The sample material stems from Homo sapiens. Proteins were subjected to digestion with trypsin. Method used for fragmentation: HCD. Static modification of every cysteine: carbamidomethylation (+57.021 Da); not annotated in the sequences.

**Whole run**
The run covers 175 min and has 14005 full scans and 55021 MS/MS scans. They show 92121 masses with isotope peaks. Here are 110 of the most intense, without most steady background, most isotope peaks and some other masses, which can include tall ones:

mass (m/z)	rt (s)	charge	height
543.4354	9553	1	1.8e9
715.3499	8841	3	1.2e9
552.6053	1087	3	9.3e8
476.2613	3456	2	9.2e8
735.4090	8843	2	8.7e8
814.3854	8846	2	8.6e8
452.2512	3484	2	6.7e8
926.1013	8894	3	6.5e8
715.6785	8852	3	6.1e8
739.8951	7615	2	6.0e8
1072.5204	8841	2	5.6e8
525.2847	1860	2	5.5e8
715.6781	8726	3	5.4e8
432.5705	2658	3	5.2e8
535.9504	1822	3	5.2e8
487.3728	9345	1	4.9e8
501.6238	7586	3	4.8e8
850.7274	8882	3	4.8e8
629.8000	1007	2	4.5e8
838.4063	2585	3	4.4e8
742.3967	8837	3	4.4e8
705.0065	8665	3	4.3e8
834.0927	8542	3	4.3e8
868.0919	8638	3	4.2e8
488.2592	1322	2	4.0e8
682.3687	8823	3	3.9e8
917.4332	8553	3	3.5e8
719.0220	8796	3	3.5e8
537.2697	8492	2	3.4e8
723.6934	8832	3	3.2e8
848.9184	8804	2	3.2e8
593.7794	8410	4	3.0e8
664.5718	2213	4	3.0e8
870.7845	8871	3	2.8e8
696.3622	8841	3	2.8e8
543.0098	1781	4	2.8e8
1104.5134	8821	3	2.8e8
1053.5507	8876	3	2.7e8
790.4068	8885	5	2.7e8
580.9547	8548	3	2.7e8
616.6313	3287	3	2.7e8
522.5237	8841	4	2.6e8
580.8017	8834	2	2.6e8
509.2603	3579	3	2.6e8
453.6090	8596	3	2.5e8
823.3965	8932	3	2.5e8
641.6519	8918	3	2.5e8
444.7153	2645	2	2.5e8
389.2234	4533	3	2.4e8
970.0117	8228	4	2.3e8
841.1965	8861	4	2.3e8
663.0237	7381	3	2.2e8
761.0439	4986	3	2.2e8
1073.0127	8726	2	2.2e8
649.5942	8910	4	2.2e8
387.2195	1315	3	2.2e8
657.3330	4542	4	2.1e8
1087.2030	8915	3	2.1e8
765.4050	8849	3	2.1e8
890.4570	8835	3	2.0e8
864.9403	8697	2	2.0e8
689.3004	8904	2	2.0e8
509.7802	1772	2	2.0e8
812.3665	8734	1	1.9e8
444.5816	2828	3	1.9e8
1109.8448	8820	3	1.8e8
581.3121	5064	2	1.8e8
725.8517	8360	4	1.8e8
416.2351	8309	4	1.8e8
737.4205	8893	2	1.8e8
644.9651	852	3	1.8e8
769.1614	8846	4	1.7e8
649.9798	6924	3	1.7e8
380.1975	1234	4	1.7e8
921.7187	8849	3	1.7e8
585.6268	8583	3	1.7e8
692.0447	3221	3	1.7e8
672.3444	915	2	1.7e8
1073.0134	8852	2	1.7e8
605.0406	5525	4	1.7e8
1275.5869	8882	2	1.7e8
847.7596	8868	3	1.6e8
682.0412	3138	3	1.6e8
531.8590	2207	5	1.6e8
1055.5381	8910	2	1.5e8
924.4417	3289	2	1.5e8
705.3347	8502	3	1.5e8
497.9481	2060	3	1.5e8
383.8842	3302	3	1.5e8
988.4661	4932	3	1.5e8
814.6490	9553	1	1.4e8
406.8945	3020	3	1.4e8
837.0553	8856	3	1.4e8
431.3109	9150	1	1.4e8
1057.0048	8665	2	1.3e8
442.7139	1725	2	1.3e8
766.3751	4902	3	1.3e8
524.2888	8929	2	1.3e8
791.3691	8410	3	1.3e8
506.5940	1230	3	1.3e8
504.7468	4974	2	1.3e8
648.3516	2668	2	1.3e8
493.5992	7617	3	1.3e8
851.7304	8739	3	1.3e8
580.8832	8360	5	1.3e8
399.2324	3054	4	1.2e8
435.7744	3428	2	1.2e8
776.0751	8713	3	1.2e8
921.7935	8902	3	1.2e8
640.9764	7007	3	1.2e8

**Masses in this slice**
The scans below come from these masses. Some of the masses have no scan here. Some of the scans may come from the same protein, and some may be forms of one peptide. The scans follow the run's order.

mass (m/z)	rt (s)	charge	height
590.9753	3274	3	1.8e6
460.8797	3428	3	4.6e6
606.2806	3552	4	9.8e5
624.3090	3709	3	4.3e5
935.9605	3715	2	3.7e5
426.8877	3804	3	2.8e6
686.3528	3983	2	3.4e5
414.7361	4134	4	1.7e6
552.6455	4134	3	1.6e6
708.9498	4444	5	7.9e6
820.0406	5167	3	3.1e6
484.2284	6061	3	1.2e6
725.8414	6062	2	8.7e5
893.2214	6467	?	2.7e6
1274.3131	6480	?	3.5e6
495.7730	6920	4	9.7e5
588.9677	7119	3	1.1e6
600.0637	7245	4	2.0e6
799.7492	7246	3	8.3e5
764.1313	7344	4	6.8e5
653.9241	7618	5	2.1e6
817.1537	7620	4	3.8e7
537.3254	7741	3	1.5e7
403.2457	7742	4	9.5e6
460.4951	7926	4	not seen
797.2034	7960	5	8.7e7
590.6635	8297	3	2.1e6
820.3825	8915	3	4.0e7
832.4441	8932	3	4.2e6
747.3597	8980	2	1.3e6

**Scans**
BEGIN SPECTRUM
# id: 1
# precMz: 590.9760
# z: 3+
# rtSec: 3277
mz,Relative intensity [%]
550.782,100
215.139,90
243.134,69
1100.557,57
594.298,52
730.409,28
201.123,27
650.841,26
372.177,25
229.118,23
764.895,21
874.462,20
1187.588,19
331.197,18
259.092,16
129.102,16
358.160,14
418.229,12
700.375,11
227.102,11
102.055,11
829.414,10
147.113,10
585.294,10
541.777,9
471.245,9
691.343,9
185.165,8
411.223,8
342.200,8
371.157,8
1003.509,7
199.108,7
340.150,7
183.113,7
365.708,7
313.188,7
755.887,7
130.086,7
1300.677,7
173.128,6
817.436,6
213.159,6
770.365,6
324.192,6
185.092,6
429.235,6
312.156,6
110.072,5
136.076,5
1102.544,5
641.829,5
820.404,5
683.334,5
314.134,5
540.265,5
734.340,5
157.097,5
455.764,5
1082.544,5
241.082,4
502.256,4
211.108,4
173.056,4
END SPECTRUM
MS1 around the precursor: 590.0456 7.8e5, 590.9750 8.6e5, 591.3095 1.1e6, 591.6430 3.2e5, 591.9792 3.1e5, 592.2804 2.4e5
Marked peaks:
mz,ion
102.055,imm E
129.102,y1-H2O
130.086,y1-NH3
147.113,y1
157.097,y3-H2O^2+
173.128,int(LS-CO)
183.113,int(LS-H2O)
185.092,int(SP)
185.165,int(VL-CO)
199.108,int(PE-CO)
201.123,int(LS)
211.108,int(EV-H2O)
213.159,int(VL)
215.139,a2
227.102,int(PE)
229.118,int(EV)
241.082,int(EE-H2O)
243.134,b2
259.092,int(EE)
313.188,y3-H2O
314.134,int(SPE)
324.192,int(EVL-H2O)
331.197,y3
340.150,int(EEV-H2O)
342.200,int(EVL)
358.160,int(EEV)
365.708,y7^2+
371.157,int(SPEG)
372.177,b3
418.229,y4
429.235,int(EVLS)
471.245,b4
502.256,y10^2+
541.777,y11-H2O^2+
550.782,y11^2+
585.294,prec-NH3^3+
594.298,y12^2+
641.829,y13-H2O^2+
650.841,y13^2+
700.375,y14^2+
730.409,y7
755.887,y15-H2O^2+
764.895,y15^2+
817.436,y8
820.404,y16-H2O^2+
829.414,y16^2+
874.462,y9
1003.509,y10
1082.544,y11-H2O
1100.557,y11
1187.588,y12
1300.677,y13
Sequences that fit:
1. IEEVLSPEGSPSKSPSK	firm, 99%

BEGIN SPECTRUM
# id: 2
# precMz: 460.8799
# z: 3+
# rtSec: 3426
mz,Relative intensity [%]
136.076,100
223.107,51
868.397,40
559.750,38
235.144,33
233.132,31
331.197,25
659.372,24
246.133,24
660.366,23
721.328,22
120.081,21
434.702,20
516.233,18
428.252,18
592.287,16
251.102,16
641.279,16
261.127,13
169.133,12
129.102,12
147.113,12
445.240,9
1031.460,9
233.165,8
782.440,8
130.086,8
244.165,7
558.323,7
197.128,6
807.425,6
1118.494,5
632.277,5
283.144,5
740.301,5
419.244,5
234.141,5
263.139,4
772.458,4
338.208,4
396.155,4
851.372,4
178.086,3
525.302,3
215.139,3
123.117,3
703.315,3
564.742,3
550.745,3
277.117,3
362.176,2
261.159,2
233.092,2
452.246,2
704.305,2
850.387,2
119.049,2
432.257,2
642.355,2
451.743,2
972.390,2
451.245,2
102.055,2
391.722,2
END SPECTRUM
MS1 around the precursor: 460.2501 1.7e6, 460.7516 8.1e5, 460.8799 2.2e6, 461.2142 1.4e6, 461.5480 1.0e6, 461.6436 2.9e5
Marked peaks:
mz,ion
102.055,imm E
120.081,imm F
129.102,y1-H2O
130.086,y1-NH3
136.076,imm Y
147.113,y1
223.107,int(YS-CO)
233.092,int(YS-H2O)
235.144,a2
251.102,int(YS)
263.139,b2
277.117,int(FE)
432.257,y3
434.702,y6^2+
516.233,y7^2+
550.745,y8-H2O^2+
559.750,y8^2+
592.287,y4
632.277,y9-H2O^2+
641.279,y9^2+
703.315,y5-H2O
704.305,y5-NH3
721.328,y5
850.387,y6-H2O
851.372,y6-NH3
868.397,y6
1031.460,y7
1118.494,y8
Sequences that fit:
1. VYSYFECREK	firm, 99%
Probably mixed in: M[Oxidation]LTINPSK, charge 2, m/z 460.25; its peaks: b2 261.127, y3 331.197, b3 362.176, y4 445.240, y5 558.323, y6 659.372, y7 772.458

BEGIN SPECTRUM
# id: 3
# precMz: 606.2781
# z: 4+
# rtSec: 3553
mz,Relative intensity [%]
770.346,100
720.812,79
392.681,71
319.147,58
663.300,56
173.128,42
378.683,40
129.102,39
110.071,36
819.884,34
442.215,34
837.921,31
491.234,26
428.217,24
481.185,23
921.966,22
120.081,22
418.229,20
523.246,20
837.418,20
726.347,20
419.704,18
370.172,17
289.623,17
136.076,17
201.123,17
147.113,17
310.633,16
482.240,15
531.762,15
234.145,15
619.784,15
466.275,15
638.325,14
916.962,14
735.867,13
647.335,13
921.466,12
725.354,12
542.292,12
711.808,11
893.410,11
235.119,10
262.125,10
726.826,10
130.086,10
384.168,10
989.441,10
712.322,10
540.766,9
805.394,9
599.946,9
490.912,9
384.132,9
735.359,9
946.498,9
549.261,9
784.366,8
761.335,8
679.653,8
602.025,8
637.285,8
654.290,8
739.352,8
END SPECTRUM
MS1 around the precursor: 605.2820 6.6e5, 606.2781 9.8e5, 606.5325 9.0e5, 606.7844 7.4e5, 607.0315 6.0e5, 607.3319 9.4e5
Marked peaks:
mz,ion
110.071,imm H
120.081,imm F
129.102,y1-H2O
130.086,y1-NH3
147.113,y1
234.145,y2
235.119,int(PH)
262.125,b4^2+
310.633,b5-NH3^2+
319.147,b5^2+
384.168,b6-NH3^2+
392.681,b6^2+
418.229,y4
442.215,b7^2+
523.246,b4
549.261,b9^2+
602.025,prec-NH3^4+
619.784,y11^2+
637.285,b5
654.290,y12-H2O^2+
663.300,y12^2+
679.653,y18^3+
711.808,y13-H2O^2+
720.812,y13^2+
761.335,y14-H2O^2+
770.346,y14^2+
805.394,y7
819.884,y15^2+
893.410,y16^2+
Sequences that fit:
1. KCPHNFVVDSSSCVRACPSSK	good, 90%

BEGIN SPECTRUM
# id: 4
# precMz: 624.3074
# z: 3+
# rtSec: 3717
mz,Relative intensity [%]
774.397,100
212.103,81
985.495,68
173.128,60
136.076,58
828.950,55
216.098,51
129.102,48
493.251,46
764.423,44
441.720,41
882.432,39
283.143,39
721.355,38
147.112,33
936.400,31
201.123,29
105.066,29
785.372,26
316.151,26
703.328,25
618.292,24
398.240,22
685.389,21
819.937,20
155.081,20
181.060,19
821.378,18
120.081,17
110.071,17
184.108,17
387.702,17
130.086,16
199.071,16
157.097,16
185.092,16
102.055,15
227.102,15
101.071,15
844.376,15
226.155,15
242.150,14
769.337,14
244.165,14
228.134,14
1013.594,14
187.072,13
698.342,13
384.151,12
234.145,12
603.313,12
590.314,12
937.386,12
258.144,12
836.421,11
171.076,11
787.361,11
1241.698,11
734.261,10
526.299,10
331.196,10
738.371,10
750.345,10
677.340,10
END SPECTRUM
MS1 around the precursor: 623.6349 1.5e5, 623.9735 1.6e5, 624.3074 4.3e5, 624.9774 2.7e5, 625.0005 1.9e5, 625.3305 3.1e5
Marked peaks:
mz,ion
101.071,imm Q
129.102,y1-H2O
130.086,y1-NH3
147.112,y1
157.097,y3-H2O^2+
173.128,a2
201.123,b2
216.098,int(SGA)
226.155,y2-H2O
228.134,int(AGV)
244.165,y2
316.151,b3
331.196,y3
387.702,y8^2+
493.251,y10^2+
590.314,y6
677.340,y7
774.397,y8
787.361,b9
985.495,y10
Sequences that fit:
1. SIDAQSGAGVPNPSTSASPK	firm, 99%

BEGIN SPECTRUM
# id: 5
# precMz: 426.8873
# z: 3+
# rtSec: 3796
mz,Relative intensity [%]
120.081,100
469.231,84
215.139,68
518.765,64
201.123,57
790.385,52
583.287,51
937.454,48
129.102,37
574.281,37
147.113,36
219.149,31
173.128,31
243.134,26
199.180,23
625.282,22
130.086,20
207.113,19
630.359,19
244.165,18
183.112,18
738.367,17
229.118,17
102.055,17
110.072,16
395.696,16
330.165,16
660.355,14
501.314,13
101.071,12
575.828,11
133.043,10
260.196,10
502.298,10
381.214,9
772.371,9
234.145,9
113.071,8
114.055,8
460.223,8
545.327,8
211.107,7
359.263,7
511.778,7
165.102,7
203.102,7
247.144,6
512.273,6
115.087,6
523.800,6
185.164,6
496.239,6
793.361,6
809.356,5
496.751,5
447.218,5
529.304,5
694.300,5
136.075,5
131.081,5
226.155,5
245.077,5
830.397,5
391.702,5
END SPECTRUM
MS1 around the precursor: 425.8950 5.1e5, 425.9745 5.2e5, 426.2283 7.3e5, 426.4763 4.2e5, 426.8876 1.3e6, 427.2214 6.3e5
Marked peaks:
mz,ion
102.055,imm E
120.081,imm F
129.102,y1-H2O
130.086,y1-NH3
133.043,imm C(cam)
147.113,y1
201.123,int(EV-CO)
211.107,int(EV-H2O)
215.139,a2
219.149,int(VF-CO)
226.155,y2-H2O
229.118,int(EV)
243.134,b2
244.165,y2
247.144,int(VF)
395.696,y6^2+
460.223,y7-H2O^2+
469.231,y7^2+
501.314,y4
518.765,y8^2+
574.281,y9-H2O^2+
583.287,y9^2+
630.359,y5
772.371,y6-H2O
790.385,y6
937.454,y7
Sequences that fit:
1. IEVFCERTPK	firm, 99%

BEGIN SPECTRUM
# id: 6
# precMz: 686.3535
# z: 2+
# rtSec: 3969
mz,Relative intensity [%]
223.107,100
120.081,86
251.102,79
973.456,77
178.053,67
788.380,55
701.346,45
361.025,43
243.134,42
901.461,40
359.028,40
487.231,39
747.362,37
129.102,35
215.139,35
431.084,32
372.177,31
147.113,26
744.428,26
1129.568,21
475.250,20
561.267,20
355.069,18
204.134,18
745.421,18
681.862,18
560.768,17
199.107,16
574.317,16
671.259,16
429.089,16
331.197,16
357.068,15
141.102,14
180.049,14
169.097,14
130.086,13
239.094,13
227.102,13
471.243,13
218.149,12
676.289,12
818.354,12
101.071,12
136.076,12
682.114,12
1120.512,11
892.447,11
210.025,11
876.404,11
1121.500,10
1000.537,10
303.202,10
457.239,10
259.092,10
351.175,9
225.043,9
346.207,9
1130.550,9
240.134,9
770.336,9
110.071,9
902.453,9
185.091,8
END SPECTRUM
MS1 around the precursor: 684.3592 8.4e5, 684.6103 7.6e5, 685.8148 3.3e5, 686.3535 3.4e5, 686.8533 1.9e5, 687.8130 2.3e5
Compared with scan 1, the neutral mass is about 399.21 Da lighter. Shared peaks include scan 1's b2, b3, b4, y1 and y3. Moved by the same mass, divided by the ion's charge: scan 1's y9 to 475.250 (y5 here), y11 to 701.346 (y7 here), y11^2+ to 351.175 (y7^2+ here), y12 to 788.380 (y8 here), y13 to 901.461 (y9 here).
Marked peaks:
mz,ion
129.102,y1-H2O
130.086,y1-NH3
147.113,y1
215.139,a2
243.134,b2
331.197,y3
351.175,y7^2+
372.177,b3
457.239,y5-H2O
471.243,b4
475.250,y5
701.346,y7
788.380,y8
901.461,y9
1000.537,y10
1129.568,y11
Sequences that fit:
1. IEEVLSPEGSPSK	firm, 99%

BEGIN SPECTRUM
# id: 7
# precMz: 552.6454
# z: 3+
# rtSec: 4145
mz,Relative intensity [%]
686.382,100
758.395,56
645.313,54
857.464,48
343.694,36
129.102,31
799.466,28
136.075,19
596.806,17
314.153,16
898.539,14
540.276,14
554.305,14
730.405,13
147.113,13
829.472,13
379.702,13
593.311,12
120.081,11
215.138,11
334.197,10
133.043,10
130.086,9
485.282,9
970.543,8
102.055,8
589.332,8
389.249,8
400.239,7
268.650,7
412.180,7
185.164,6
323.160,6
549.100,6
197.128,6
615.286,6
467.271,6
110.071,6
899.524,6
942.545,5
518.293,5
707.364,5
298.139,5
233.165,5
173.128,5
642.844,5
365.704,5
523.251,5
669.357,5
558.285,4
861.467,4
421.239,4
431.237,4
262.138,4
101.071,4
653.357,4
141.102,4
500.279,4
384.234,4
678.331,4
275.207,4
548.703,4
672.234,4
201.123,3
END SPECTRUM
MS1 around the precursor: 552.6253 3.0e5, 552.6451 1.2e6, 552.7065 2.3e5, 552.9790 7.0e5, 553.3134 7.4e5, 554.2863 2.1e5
Marked peaks:
mz,ion
102.055,imm E
129.102,y1-H2O
130.086,y1-NH3
133.043,imm C(cam)
147.113,y1
173.128,int(VT-CO)
201.123,int(VT)
275.207,y2
298.139,int(PAE)
314.153,b6-H2O^2+
323.160,b6^2+
343.694,y6^2+
379.702,b7^2+
384.234,b4
389.249,y3
400.239,y7^2+
412.180,int(PAEN)
467.271,b5-H2O
485.282,b5
500.279,y4-H2O
518.293,y4
540.276,int(PAENK)
589.332,y5
645.313,b6
669.357,y6-NH3
686.382,y6
730.405,a7
758.395,b7
799.466,y7
829.472,a8
857.464,b8
898.539,y8
970.543,b9
Sequences that fit:
1. RAGVTCIVLPAENKK	firm, 99%

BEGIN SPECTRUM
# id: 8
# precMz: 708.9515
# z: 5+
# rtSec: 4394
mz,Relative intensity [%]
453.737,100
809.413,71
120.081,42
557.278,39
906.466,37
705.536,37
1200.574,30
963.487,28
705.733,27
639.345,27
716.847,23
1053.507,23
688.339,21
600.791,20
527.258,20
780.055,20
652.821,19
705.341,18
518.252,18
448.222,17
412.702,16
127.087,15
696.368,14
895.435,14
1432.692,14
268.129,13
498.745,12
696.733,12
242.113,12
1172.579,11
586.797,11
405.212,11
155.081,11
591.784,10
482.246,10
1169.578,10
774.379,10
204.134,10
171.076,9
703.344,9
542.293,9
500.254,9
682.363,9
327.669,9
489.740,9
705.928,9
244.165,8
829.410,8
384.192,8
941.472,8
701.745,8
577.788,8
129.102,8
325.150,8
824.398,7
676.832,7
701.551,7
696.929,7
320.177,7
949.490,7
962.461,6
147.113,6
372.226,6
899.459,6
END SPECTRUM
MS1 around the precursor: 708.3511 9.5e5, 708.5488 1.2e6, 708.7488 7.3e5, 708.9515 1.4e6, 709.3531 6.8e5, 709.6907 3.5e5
Marked peaks: none
Sequences that fit: no reliable match

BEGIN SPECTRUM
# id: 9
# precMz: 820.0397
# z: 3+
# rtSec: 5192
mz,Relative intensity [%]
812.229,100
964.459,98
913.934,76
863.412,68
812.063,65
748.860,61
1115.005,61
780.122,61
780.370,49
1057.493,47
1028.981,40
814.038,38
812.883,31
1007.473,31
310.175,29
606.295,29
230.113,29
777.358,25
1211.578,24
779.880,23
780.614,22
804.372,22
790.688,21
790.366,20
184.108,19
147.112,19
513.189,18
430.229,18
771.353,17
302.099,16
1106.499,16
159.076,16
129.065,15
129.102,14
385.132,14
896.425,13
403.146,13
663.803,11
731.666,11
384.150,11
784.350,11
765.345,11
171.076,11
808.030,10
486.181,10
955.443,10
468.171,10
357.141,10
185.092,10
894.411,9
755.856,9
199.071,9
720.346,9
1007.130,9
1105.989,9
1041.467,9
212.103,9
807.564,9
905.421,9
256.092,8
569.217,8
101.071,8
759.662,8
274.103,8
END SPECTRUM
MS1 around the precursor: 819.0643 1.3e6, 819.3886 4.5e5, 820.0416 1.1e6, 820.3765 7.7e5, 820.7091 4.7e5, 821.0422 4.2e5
Marked peaks:
mz,ion
101.071,a2
129.065,b2
129.102,y1-H2O
147.112,y1
159.076,int(GT)
212.103,b3-H2O
230.113,b3
256.092,int(GTD-H2O)
274.103,int(GTD)
302.099,int(DGE)
310.175,y2
384.150,b5-H2O
403.146,int(TDGE)
513.189,b6-H2O
606.295,y10^2+
663.803,y11^2+
720.346,y12^2+
748.860,y13^2+
777.358,y21^3+
804.372,y14-NH3^2+
812.883,y14^2+
814.038,prec-H2O^3+
863.412,y15^2+
905.421,y16-NH3^2+
913.934,y16^2+
964.459,y17^2+
1028.981,y18^2+
1041.467,y8
1057.493,y19^2+
1105.989,y20-H2O^2+
1106.499,y20-NH3^2+
1115.005,y20^2+
1211.578,y10
Sequences that fit:
1. AGTDGETTTQGLDGLSERCAQYK	firm, 99%

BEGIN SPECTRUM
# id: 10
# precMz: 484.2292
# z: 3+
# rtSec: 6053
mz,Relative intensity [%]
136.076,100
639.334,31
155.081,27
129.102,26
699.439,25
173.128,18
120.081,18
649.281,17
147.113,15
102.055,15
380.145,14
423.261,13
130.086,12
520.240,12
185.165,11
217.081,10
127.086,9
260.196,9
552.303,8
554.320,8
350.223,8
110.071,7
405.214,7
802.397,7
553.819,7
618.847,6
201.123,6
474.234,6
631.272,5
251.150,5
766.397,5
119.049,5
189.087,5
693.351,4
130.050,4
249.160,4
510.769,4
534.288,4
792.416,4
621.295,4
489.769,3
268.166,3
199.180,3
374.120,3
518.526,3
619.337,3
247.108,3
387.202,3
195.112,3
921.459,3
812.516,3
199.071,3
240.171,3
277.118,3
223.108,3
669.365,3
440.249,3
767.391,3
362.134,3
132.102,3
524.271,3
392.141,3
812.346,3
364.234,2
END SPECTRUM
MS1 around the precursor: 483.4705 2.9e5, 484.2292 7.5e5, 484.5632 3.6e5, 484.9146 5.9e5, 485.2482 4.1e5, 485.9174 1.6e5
Marked peaks:
mz,ion
102.055,imm E
120.081,imm F
129.102,y1-H2O
130.086,y1-NH3
136.076,imm Y
147.113,y1
189.087,int(SE-CO)
199.071,int(SE-H2O)
217.081,int(SE)
260.196,y2
277.118,int(FE)
362.134,int(EYS-H2O)
374.120,int(EDE)
380.145,int(EYS)
387.202,b3-H2O
405.214,b3
423.261,y3
520.240,b4
534.288,y4-H2O
552.303,y4
631.272,b5-H2O
639.334,y5
649.281,b5
802.397,y6
812.346,b6
Sequences that fit:
1. KFEDEYSEYLK	firm, 99%

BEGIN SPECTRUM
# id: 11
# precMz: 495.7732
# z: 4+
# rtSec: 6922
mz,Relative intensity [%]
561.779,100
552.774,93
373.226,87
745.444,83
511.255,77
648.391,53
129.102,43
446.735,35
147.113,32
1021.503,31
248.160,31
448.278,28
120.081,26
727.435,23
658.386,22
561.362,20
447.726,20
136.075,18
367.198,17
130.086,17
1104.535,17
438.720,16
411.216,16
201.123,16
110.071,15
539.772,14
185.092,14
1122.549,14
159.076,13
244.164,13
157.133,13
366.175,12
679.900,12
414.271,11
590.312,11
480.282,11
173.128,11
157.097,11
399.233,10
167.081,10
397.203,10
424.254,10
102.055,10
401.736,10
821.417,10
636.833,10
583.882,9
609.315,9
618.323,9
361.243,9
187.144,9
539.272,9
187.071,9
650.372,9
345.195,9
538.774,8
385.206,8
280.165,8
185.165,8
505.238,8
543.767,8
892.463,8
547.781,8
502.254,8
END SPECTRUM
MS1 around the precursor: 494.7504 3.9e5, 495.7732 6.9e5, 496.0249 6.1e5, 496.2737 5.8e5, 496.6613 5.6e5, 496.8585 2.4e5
Marked peaks:
mz,ion
102.055,imm E
110.071,imm H
129.102,y1-H2O
130.086,y1-NH3
147.113,y1
157.097,int(PS-CO)
167.081,int(PS-H2O)
185.092,int(PS)
201.123,a2
248.160,y2
361.243,y3
366.175,b3
373.226,y7^2+
385.206,int(PSLS)
411.216,b7^2+
446.735,b8^2+
448.278,y4
502.254,b9-H2O^2+
511.255,b9^2+
552.774,b10-H2O^2+
561.362,y5
561.779,b10^2+
609.315,b11-H2O^2+
618.323,b11^2+
648.391,y6
727.435,y7-H2O
745.444,y7
821.417,b7
892.463,b8
1021.503,b9
1104.535,b10-H2O
1122.549,b10
Sequences that fit:
1. LDHVRAEAETLPSLSITK	firm, 99%

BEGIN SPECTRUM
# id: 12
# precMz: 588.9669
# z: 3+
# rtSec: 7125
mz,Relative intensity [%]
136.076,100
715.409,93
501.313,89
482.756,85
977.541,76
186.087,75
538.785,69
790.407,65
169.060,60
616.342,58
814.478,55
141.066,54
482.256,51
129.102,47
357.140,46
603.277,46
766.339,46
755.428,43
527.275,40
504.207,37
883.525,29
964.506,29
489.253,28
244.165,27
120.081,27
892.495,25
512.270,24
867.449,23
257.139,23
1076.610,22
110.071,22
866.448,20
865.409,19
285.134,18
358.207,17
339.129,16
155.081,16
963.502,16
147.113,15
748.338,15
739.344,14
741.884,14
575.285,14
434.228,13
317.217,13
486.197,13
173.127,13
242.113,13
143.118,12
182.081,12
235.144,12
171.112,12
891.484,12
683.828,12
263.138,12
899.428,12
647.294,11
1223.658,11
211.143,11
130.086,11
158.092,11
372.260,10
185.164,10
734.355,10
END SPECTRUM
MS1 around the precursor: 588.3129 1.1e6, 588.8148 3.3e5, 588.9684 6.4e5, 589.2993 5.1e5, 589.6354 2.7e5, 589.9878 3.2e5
Marked peaks:
mz,ion
120.081,imm F
129.102,y1-H2O
130.086,y1-NH3
136.076,imm Y
147.113,y1
155.081,int(PG)
158.092,a2
169.060,b2-NH3
186.087,b2
235.144,int(VY-CO)
242.113,int(PGS)
244.165,y2
263.138,int(VY)
357.140,int(PGSD)
358.207,y6^2+
501.313,y4
504.207,int(PGSDF)
527.275,y14^3+
603.277,int(PGSDFV)
616.342,y5
715.409,y6
741.884,y13^2+
790.407,y14^2+
814.478,y7
977.541,y8
1076.610,y9
Sequences that fit:
1. ANPGSDFVYVVDTRPK	firm, 99%

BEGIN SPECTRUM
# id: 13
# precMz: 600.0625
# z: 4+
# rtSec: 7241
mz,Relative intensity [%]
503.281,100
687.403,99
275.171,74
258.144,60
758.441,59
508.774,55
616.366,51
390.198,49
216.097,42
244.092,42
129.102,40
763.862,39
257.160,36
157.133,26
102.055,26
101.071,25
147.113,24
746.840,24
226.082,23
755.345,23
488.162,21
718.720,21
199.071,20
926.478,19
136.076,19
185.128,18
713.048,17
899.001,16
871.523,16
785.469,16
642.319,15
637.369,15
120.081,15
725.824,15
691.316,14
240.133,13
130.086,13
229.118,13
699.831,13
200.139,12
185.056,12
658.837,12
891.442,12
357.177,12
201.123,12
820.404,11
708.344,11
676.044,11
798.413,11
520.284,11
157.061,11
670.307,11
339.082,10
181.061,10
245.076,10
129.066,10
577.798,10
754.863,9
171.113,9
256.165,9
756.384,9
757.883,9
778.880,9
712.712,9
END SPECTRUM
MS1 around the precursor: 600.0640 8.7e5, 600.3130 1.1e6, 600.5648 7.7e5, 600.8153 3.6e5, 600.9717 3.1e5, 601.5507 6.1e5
Marked peaks:
mz,ion
101.071,imm Q
102.055,imm E
129.102,y1-H2O
130.086,y1-NH3
147.113,y1
157.133,int(IA-CO)
171.113,int(IG)
185.128,int(IA)
201.123,int(DI-CO)
216.097,a2
226.082,b2-H2O
229.118,int(DI)
244.092,b2
245.076,int(ED)
256.165,int(IAA)
257.160,y2-H2O
258.144,y2-NH3
275.171,y2
357.177,int(LDQ)
390.198,y3
488.162,b4
503.281,y4
616.366,y5
637.369,y17^3+
687.403,y6
691.316,b12-NH3^2+
699.831,b12^2+
718.720,y19^3+
754.863,b13-H2O^2+
755.345,b13-NH3^2+
758.441,y7
763.862,b13^2+
820.404,b14^2+
871.523,y8
891.442,b16^2+
899.001,y16^2+
Sequences that fit:
1. NEEDIGNKERNVQIAAILDQK	firm, 99%

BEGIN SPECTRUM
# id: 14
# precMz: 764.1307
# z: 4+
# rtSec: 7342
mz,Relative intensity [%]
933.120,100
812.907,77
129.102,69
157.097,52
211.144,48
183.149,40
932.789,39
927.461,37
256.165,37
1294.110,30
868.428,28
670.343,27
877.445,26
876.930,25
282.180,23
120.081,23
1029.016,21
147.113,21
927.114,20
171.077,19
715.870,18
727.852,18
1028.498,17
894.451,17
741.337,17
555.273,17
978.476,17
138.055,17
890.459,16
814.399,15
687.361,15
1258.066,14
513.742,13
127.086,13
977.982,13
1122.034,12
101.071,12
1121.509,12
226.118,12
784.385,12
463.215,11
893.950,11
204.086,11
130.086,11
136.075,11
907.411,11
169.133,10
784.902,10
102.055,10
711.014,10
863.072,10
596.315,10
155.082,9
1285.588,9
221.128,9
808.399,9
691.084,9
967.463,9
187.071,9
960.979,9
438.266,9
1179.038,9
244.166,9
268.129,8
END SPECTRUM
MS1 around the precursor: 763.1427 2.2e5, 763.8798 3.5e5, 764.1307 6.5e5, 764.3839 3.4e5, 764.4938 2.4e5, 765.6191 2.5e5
Marked peaks:
mz,ion
101.071,imm Q
102.055,imm E
129.102,a2
130.086,y1-NH3
136.075,imm Y
147.113,y1
157.097,b2
183.149,int(PL-CO)
187.071,int(GE)
211.144,int(PL)
256.165,b3
282.180,int(PLA)
438.266,y3
555.273,int(PLAGTD)
670.343,y11^2+
727.852,y12^2+
784.385,y13^2+
812.907,y14^2+
868.428,y15-NH3^2+
876.930,y15^2+
927.461,y16^2+
932.789,y26^3+
933.120,y26^3+ M+1
977.982,y17^2+
978.476,b11-H2O
1028.498,y18^2+
1179.038,y21^2+
1258.066,y23^2+
Sequences that fit:
1. GVVPLAGTDGETTTQGLDGLSERCAQYKK at M+2	firm, 99%

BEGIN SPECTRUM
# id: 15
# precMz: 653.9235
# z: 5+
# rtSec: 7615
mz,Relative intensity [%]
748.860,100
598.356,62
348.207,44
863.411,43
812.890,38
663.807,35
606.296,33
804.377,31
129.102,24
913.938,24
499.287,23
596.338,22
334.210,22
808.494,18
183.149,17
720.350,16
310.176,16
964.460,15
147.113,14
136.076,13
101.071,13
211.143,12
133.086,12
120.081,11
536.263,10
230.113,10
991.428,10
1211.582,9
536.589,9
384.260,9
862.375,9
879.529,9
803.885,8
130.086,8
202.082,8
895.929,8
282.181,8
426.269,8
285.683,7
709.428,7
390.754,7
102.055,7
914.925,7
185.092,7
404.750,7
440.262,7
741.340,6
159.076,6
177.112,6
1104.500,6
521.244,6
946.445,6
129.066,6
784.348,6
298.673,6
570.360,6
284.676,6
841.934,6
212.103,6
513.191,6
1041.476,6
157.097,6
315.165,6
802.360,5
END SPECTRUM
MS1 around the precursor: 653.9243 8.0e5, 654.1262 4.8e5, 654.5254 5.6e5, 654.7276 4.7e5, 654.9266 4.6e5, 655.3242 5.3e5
Against scan 9, the neutral mass is about 807.48 Da heavier. Shared peaks include that scan's y10^2+, y11^2+, y12^2+, y13^2+, y14^2+, y15^2+, y16^2+ and y17^2+.
Marked peaks:
mz,ion
101.071,imm Q
102.055,imm E
129.066,int(AG)
129.102,y1-H2O
130.086,y1-NH3
136.076,imm Y
147.113,y1
157.097,int(GV)
159.076,int(GT)
183.149,int(PL-CO)
211.143,int(PL)
212.103,int(TQ-H2O)
230.113,int(TQ)
282.181,int(PLA)
310.176,y2
348.207,b7^2+
384.260,int(KGVV)
404.750,b8^2+
499.287,b5
521.244,y8^2+
570.360,a6
598.356,b6
606.296,y10^2+
663.807,y11^2+
720.350,y12^2+
748.860,y13^2+
803.885,y14-H2O^2+
804.377,y14-NH3^2+
808.494,b8
812.890,y14^2+
863.411,y15^2+
879.529,b9
913.938,y16^2+
964.460,y17^2+
1041.476,y8
1211.582,y10
Sequences that fit:
1. VDKGVVPLAGTDGETTTQGLDGLSERCAQYK	firm, 99%

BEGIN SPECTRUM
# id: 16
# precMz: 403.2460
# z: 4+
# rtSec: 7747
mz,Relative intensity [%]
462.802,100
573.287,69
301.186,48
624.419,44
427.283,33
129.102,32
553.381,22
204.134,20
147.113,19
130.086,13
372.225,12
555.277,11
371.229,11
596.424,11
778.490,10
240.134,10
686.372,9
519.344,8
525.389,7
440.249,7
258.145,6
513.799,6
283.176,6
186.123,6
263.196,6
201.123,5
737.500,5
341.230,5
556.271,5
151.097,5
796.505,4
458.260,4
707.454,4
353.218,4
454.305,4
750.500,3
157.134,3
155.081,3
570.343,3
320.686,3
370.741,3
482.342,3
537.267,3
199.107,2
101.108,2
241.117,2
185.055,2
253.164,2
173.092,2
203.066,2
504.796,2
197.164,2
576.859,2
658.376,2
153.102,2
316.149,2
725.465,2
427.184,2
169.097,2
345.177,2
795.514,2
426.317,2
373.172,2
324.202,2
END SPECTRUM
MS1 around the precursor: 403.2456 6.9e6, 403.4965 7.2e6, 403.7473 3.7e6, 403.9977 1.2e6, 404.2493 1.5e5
Marked peaks:
mz,ion
101.108,a1
129.102,y1-H2O
130.086,y1-NH3
147.113,y1
151.097,y3^2+
155.081,int(PG)
169.097,int(AP)
185.055,int(SD-H2O)
186.123,y2-H2O
201.123,int(LS)
203.066,int(SD)
204.134,y2
240.134,b2-H2O
241.117,b2-NH3
258.145,b2
283.176,y3-H2O
301.186,y3
316.149,int(LSD)
341.230,int(ALR)
353.218,b3-H2O
370.741,y7^2+
371.229,b3
372.225,y4
427.283,y8^2+
440.249,b4-H2O
458.260,b4
462.802,y9^2+
482.342,int(LRIV)
504.796,b9-H2O^2+
513.799,b9^2+
519.344,y10^2+
555.277,b5-H2O
570.343,b10^2+
573.287,b5
576.859,y11^2+
658.376,a6
686.372,b6
Sequences that fit:
1. KELSDIALRIVAPGK	firm, 99%

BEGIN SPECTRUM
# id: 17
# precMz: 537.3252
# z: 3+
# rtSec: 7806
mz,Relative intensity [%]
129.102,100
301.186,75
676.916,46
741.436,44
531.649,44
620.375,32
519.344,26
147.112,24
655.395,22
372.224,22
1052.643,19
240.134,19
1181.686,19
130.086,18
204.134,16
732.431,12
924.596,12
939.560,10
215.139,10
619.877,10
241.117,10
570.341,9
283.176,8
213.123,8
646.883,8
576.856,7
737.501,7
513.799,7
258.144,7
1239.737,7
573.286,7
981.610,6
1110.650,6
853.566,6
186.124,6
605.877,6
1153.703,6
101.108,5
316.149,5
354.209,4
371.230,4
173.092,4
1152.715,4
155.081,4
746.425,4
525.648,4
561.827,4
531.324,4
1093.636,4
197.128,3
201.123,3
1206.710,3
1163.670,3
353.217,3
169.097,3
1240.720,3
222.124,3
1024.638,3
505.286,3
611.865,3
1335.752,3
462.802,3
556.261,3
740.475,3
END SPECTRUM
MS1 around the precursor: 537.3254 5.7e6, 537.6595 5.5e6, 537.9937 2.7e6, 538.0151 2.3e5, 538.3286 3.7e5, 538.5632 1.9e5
Same neutral mass as scan 16, at another charge. The peaks in common include that scan's b10^2+, y1, y2, y3, y4, y9^2+, y10^2+ and y11^2+.
Marked peaks:
mz,ion
101.108,a1
129.102,y1-H2O
130.086,y1-NH3
147.112,y1
155.081,int(PG)
169.097,int(AP)
186.124,y2-H2O
201.123,int(LS)
204.134,y2
240.134,b2-H2O
241.117,b2-NH3
258.144,b2
283.176,y3-H2O
301.186,y3
316.149,int(LSD)
353.217,b3-H2O
371.230,b3
372.224,y4
462.802,y9^2+
505.286,b9-NH3^2+
513.799,b9^2+
519.344,y10^2+
531.324,prec-H2O^3+
531.649,prec-NH3^3+
556.261,b5-NH3
561.827,b10-NH3^2+
570.341,b10^2+
573.286,b5
576.856,y11^2+
611.865,y12-NH3^2+
619.877,b11^2+
620.375,y12^2+
646.883,b12-NH3^2+
655.395,b12^2+
676.916,y13^2+
732.431,b14^2+
740.475,y7
741.436,y14^2+
853.566,y8
924.596,y9
1152.715,y11
1239.737,y12
Sequences that fit:
1. KELSDIALRIVAPGK	firm, 99%

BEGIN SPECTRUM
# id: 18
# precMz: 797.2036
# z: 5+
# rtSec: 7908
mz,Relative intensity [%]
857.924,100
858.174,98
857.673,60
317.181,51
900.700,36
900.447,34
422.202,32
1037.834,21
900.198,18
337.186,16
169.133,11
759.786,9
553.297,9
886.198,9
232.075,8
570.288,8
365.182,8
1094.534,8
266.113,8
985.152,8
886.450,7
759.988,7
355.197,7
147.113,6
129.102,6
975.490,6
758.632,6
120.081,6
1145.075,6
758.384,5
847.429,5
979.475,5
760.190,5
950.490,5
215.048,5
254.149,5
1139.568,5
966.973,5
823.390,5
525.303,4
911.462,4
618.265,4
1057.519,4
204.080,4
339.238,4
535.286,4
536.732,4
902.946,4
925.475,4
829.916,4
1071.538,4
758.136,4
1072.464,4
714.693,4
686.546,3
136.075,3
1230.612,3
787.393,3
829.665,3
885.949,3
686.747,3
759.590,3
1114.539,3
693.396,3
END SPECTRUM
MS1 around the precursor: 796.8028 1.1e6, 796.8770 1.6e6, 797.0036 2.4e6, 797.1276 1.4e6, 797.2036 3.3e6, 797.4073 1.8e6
Marked peaks: none
Sequences that fit: no peptide assigned

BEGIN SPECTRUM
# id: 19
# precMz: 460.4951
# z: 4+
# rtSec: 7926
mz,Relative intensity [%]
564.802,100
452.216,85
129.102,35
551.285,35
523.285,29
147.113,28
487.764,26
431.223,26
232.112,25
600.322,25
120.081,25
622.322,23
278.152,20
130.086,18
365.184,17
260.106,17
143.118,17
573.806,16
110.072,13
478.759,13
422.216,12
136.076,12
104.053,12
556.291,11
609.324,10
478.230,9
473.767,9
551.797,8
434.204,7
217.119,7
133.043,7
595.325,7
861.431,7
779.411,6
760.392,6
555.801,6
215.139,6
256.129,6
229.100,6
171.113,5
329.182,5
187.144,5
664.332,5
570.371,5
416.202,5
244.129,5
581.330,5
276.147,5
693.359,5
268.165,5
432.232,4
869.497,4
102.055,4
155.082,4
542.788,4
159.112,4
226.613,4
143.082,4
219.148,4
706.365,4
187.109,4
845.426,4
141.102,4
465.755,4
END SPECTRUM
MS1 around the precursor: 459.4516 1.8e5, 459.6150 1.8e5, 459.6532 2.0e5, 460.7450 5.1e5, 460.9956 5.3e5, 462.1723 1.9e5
Marked peaks:
mz,ion
104.053,imm M
110.072,imm H
129.102,y1-H2O
130.086,y1-NH3
133.043,a1
143.082,int(AA)
143.118,int(AV-CO)
147.113,y1
159.112,int(VS-CO)
171.113,int(AV)
187.109,int(VS)
187.144,int(TL-CO)
215.139,int(TL)
226.613,y4^2+
232.112,a2
244.129,int(ATA)
260.106,b2
276.147,y5^2+
278.152,y2
329.182,int(AAVS)
365.184,y3
422.216,b7-H2O^2+
431.223,b7^2+
434.204,y4-H2O
452.216,y4
478.759,b8-H2O^2+
487.764,b8^2+
523.285,b9^2+
551.285,y5
564.802,b10-H2O^2+
573.806,b10^2+
600.322,b11-H2O^2+
609.324,b11^2+
622.322,y6
693.359,y7
760.392,b6
861.431,b7
Sequences that fit:
1. CVIHIHTLATAAVSSMK	firm, 99%

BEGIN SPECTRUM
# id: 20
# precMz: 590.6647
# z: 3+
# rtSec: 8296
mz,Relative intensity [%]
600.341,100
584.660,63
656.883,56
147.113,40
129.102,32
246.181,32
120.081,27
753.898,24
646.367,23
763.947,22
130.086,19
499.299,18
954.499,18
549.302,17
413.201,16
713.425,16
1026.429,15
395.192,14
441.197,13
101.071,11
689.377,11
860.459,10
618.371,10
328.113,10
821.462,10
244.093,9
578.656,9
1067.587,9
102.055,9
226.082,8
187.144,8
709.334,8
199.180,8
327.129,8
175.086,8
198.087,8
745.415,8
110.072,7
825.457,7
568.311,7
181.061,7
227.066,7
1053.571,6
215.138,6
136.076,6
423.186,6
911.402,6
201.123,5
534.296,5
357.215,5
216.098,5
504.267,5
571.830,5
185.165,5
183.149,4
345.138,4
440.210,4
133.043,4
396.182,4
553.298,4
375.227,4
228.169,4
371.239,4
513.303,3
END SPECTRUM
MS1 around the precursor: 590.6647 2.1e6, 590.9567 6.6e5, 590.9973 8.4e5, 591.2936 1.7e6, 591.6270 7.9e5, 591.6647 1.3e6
Marked peaks:
mz,ion
101.071,a1
102.055,imm E
129.102,y1-H2O
130.086,y1-NH3
147.113,y1
187.144,int(TL-CO)
215.138,int(TL)
216.098,a2
226.082,b2-H2O
227.066,b2-NH3
228.169,y2-H2O
244.093,b2
246.181,y2
327.129,b3-H2O
328.113,b3-NH3
345.138,b3
357.215,y3-H2O
375.227,y3
440.210,b4-H2O
441.197,b4-NH3
504.267,y4
553.298,b5-H2O
568.311,b10-H2O^2+
571.830,y9^2+
584.660,prec-H2O^3+
600.341,y10^2+
656.883,y11^2+
689.377,b12-H2O^2+
713.425,y12^2+
745.415,y6
753.898,b13-H2O^2+
763.947,y13^2+
821.462,y14^2+
Sequences that fit:
1. QDTLIGLRQQLEEVK	firm, 99%

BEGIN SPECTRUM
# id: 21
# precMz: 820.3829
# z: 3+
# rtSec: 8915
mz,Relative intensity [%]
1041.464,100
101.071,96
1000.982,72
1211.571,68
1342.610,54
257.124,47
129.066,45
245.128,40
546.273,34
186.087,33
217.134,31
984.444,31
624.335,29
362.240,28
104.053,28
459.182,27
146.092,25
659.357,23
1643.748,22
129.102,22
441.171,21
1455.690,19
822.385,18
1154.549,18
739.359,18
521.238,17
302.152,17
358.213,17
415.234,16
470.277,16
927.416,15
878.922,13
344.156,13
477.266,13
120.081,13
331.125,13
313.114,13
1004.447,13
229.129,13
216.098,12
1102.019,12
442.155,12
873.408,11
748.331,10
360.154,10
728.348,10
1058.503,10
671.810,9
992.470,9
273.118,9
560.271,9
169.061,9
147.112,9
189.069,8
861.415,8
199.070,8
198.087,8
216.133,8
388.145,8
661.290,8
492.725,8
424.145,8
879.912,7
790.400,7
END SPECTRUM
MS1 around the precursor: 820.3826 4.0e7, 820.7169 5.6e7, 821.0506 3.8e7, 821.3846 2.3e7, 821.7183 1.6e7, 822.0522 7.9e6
Marked peaks:
mz,ion
101.071,a2
104.053,imm M
120.081,imm F
129.066,b2
129.102,y1-H2O
147.112,y1
186.087,int(GQ)
189.069,int(GM)
198.087,int(QS-H2O)
216.098,int(QS)
216.133,int(SK)
217.134,int(PF-CO)
229.129,a3
245.128,int(PF)
257.124,b3
273.118,int(GQS)
302.152,int(LGM)
313.114,int(QSD-H2O)
331.125,int(QSD)
344.156,b4
358.213,int(PFL)
360.154,int(DPF)
362.240,y3
388.145,int(GQSD)
415.234,int(PFLG)
441.171,b5-H2O
442.155,b5-NH3
459.182,b5
477.266,y4
492.725,y9^2+
521.238,y10^2+
546.273,int(PFLGM)
624.335,y5
659.357,int(PFLGMI)
671.810,y13^2+
728.348,y14^2+
739.359,y6
822.385,y16^2+
873.408,b9
878.922,y17^2+
927.416,y8
984.444,y9
992.470,y19-NH3^2+
1000.982,y19^2+
1004.447,b10
1041.464,y10
1058.503,y20^2+
1102.019,y21^2+
1154.549,y11
1211.571,y12
1342.610,y13
1455.690,y14
1643.748,y16
Sequences that fit:
1. AGQSDPFLGMIMGLGGGMDFDSKK	firm, 99%

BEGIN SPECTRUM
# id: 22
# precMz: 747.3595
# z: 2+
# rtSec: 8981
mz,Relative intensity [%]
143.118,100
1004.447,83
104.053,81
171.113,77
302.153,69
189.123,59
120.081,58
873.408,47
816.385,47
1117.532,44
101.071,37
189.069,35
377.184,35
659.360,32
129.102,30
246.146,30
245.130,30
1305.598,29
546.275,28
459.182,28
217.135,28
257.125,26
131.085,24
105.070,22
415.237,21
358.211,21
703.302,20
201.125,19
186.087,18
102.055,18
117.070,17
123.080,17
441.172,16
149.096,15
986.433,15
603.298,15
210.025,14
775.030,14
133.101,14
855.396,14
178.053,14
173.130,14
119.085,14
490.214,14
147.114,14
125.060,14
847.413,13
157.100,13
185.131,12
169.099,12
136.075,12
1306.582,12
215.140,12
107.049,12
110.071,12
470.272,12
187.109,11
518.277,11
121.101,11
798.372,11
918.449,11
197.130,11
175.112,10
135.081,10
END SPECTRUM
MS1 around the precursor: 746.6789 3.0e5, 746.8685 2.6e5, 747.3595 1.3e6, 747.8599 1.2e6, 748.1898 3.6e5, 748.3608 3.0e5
Compared with scan 21, the neutral mass is about 965.42 Da lighter. Shared peaks include scan 21's b3, b5, b9 and b10. Shifted by that mass: scan 21's y11 to 189.123 (y2 here), y12 to 246.146 (y3 here), y13 to 377.184 (y4 here).
Marked peaks:
mz,ion
101.071,a2
104.053,imm M
120.081,imm F
171.113,y2-H2O
186.087,int(GQ)
189.069,int(GM)
189.123,y2
217.135,int(PF-CO)
245.130,int(PF)
246.146,y3
257.125,b3
302.153,int(LGM)
358.211,int(PFL)
377.184,y4
415.237,int(LGMI)
441.172,b5-H2O
459.182,b5
546.275,int(PFLGM)
659.360,int(PFLGMI)
703.302,b7
798.372,b8-H2O
816.385,b8
855.396,b9-H2O
873.408,b9
986.433,b10-H2O
1004.447,b10
1117.532,b11
1305.598,b13
Sequences that fit:
1. AGQSDPFLGMIMGLG	firm, 99%

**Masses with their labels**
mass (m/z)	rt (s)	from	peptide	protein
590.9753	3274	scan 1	IEEVLSPEGSPSKSPSK	ADD3
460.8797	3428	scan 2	VYSYFECREK	NAMPT
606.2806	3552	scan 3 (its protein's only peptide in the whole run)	KCPHNFVVDSSSCVRACPSSK	ERBB4 (rests on one peptide)
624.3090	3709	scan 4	SIDAQSGAGVPNPSTSASPK	SIRT2
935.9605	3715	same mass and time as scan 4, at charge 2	SIDAQSGAGVPNPSTSASPK	SIRT2
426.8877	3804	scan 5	IEVFCERTPK	PPIL3
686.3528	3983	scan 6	IEEVLSPEGSPSK	ADD3
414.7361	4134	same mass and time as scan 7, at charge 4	RAGVTCIVLPAENKK	LONP1
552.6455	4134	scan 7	RAGVTCIVLPAENKK	LONP1
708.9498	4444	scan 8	unknown	-
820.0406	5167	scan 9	AGTDGETTTQGLDGLSERCAQYK	ALDOC
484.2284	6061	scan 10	KFEDEYSEYLK	PPIL3
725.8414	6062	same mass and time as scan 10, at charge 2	KFEDEYSEYLK	PPIL3
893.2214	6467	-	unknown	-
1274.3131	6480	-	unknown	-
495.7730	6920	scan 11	LDHVRAEAETLPSLSITK	PAPSS2
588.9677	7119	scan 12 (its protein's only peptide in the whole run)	ANPGSDFVYVVDTRPK	MTMR7 (rests on one peptide)
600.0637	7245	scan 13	NEEDIGNKERNVQIAAILDQK	RUFY2
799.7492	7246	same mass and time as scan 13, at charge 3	NEEDIGNKERNVQIAAILDQK	RUFY2
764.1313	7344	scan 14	GVVPLAGTDGETTTQGLDGLSERCAQYKK at M+2	ALDOC
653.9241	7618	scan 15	VDKGVVPLAGTDGETTTQGLDGLSERCAQYK	ALDOC
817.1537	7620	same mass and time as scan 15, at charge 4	VDKGVVPLAGTDGETTTQGLDGLSERCAQYK	ALDOC
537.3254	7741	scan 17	KELSDIALRIVAPGK	ALDOC
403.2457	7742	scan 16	KELSDIALRIVAPGK	ALDOC
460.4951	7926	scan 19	CVIHIHTLATAAVSSMK	ADD3
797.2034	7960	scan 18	unknown	-
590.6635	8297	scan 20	QDTLIGLRQQLEEVK	RUFY2
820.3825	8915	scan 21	AGQSDPFLGMIMGLGGGMDFDSKK	SIRT2
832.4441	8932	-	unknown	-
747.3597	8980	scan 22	AGQSDPFLGMIMGLG	SIRT2

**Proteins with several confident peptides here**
- Scans 1, 6 and 19: 3 peptides of Gamma-adducin (ADD3, Q9UEY8). These scans cover residues 228-244 and 668-684 of its 706 residues.
- Scans 4, 21 and 22: 3 peptides of NAD-dependent protein deacetylase sirtuin-2 (SIRT2, Q8IXJ6). These scans cover residues 290-313 and 351-370 of its 389 residues.
- Scans 5 and 10: 2 peptides of Peptidyl-prolyl cis-trans isomerase-like 3 (PPIL3, Q9H2H8). These scans cover residues 14-23 and 70-80 of its 161 residues.
- Scans 9, 14, 15, 16 and 17: 4 peptides of Fructose-bisphosphate aldolase C (ALDOC, P09972). These scans cover residues 14-28 and 109-140 of its 364 residues.
- Scans 13 and 20: 2 peptides of RUN and FYVE domain-containing protein 2 (RUFY2, Q8WXA3). These scans cover residues 186-206 and 344-358 of its 606 residues.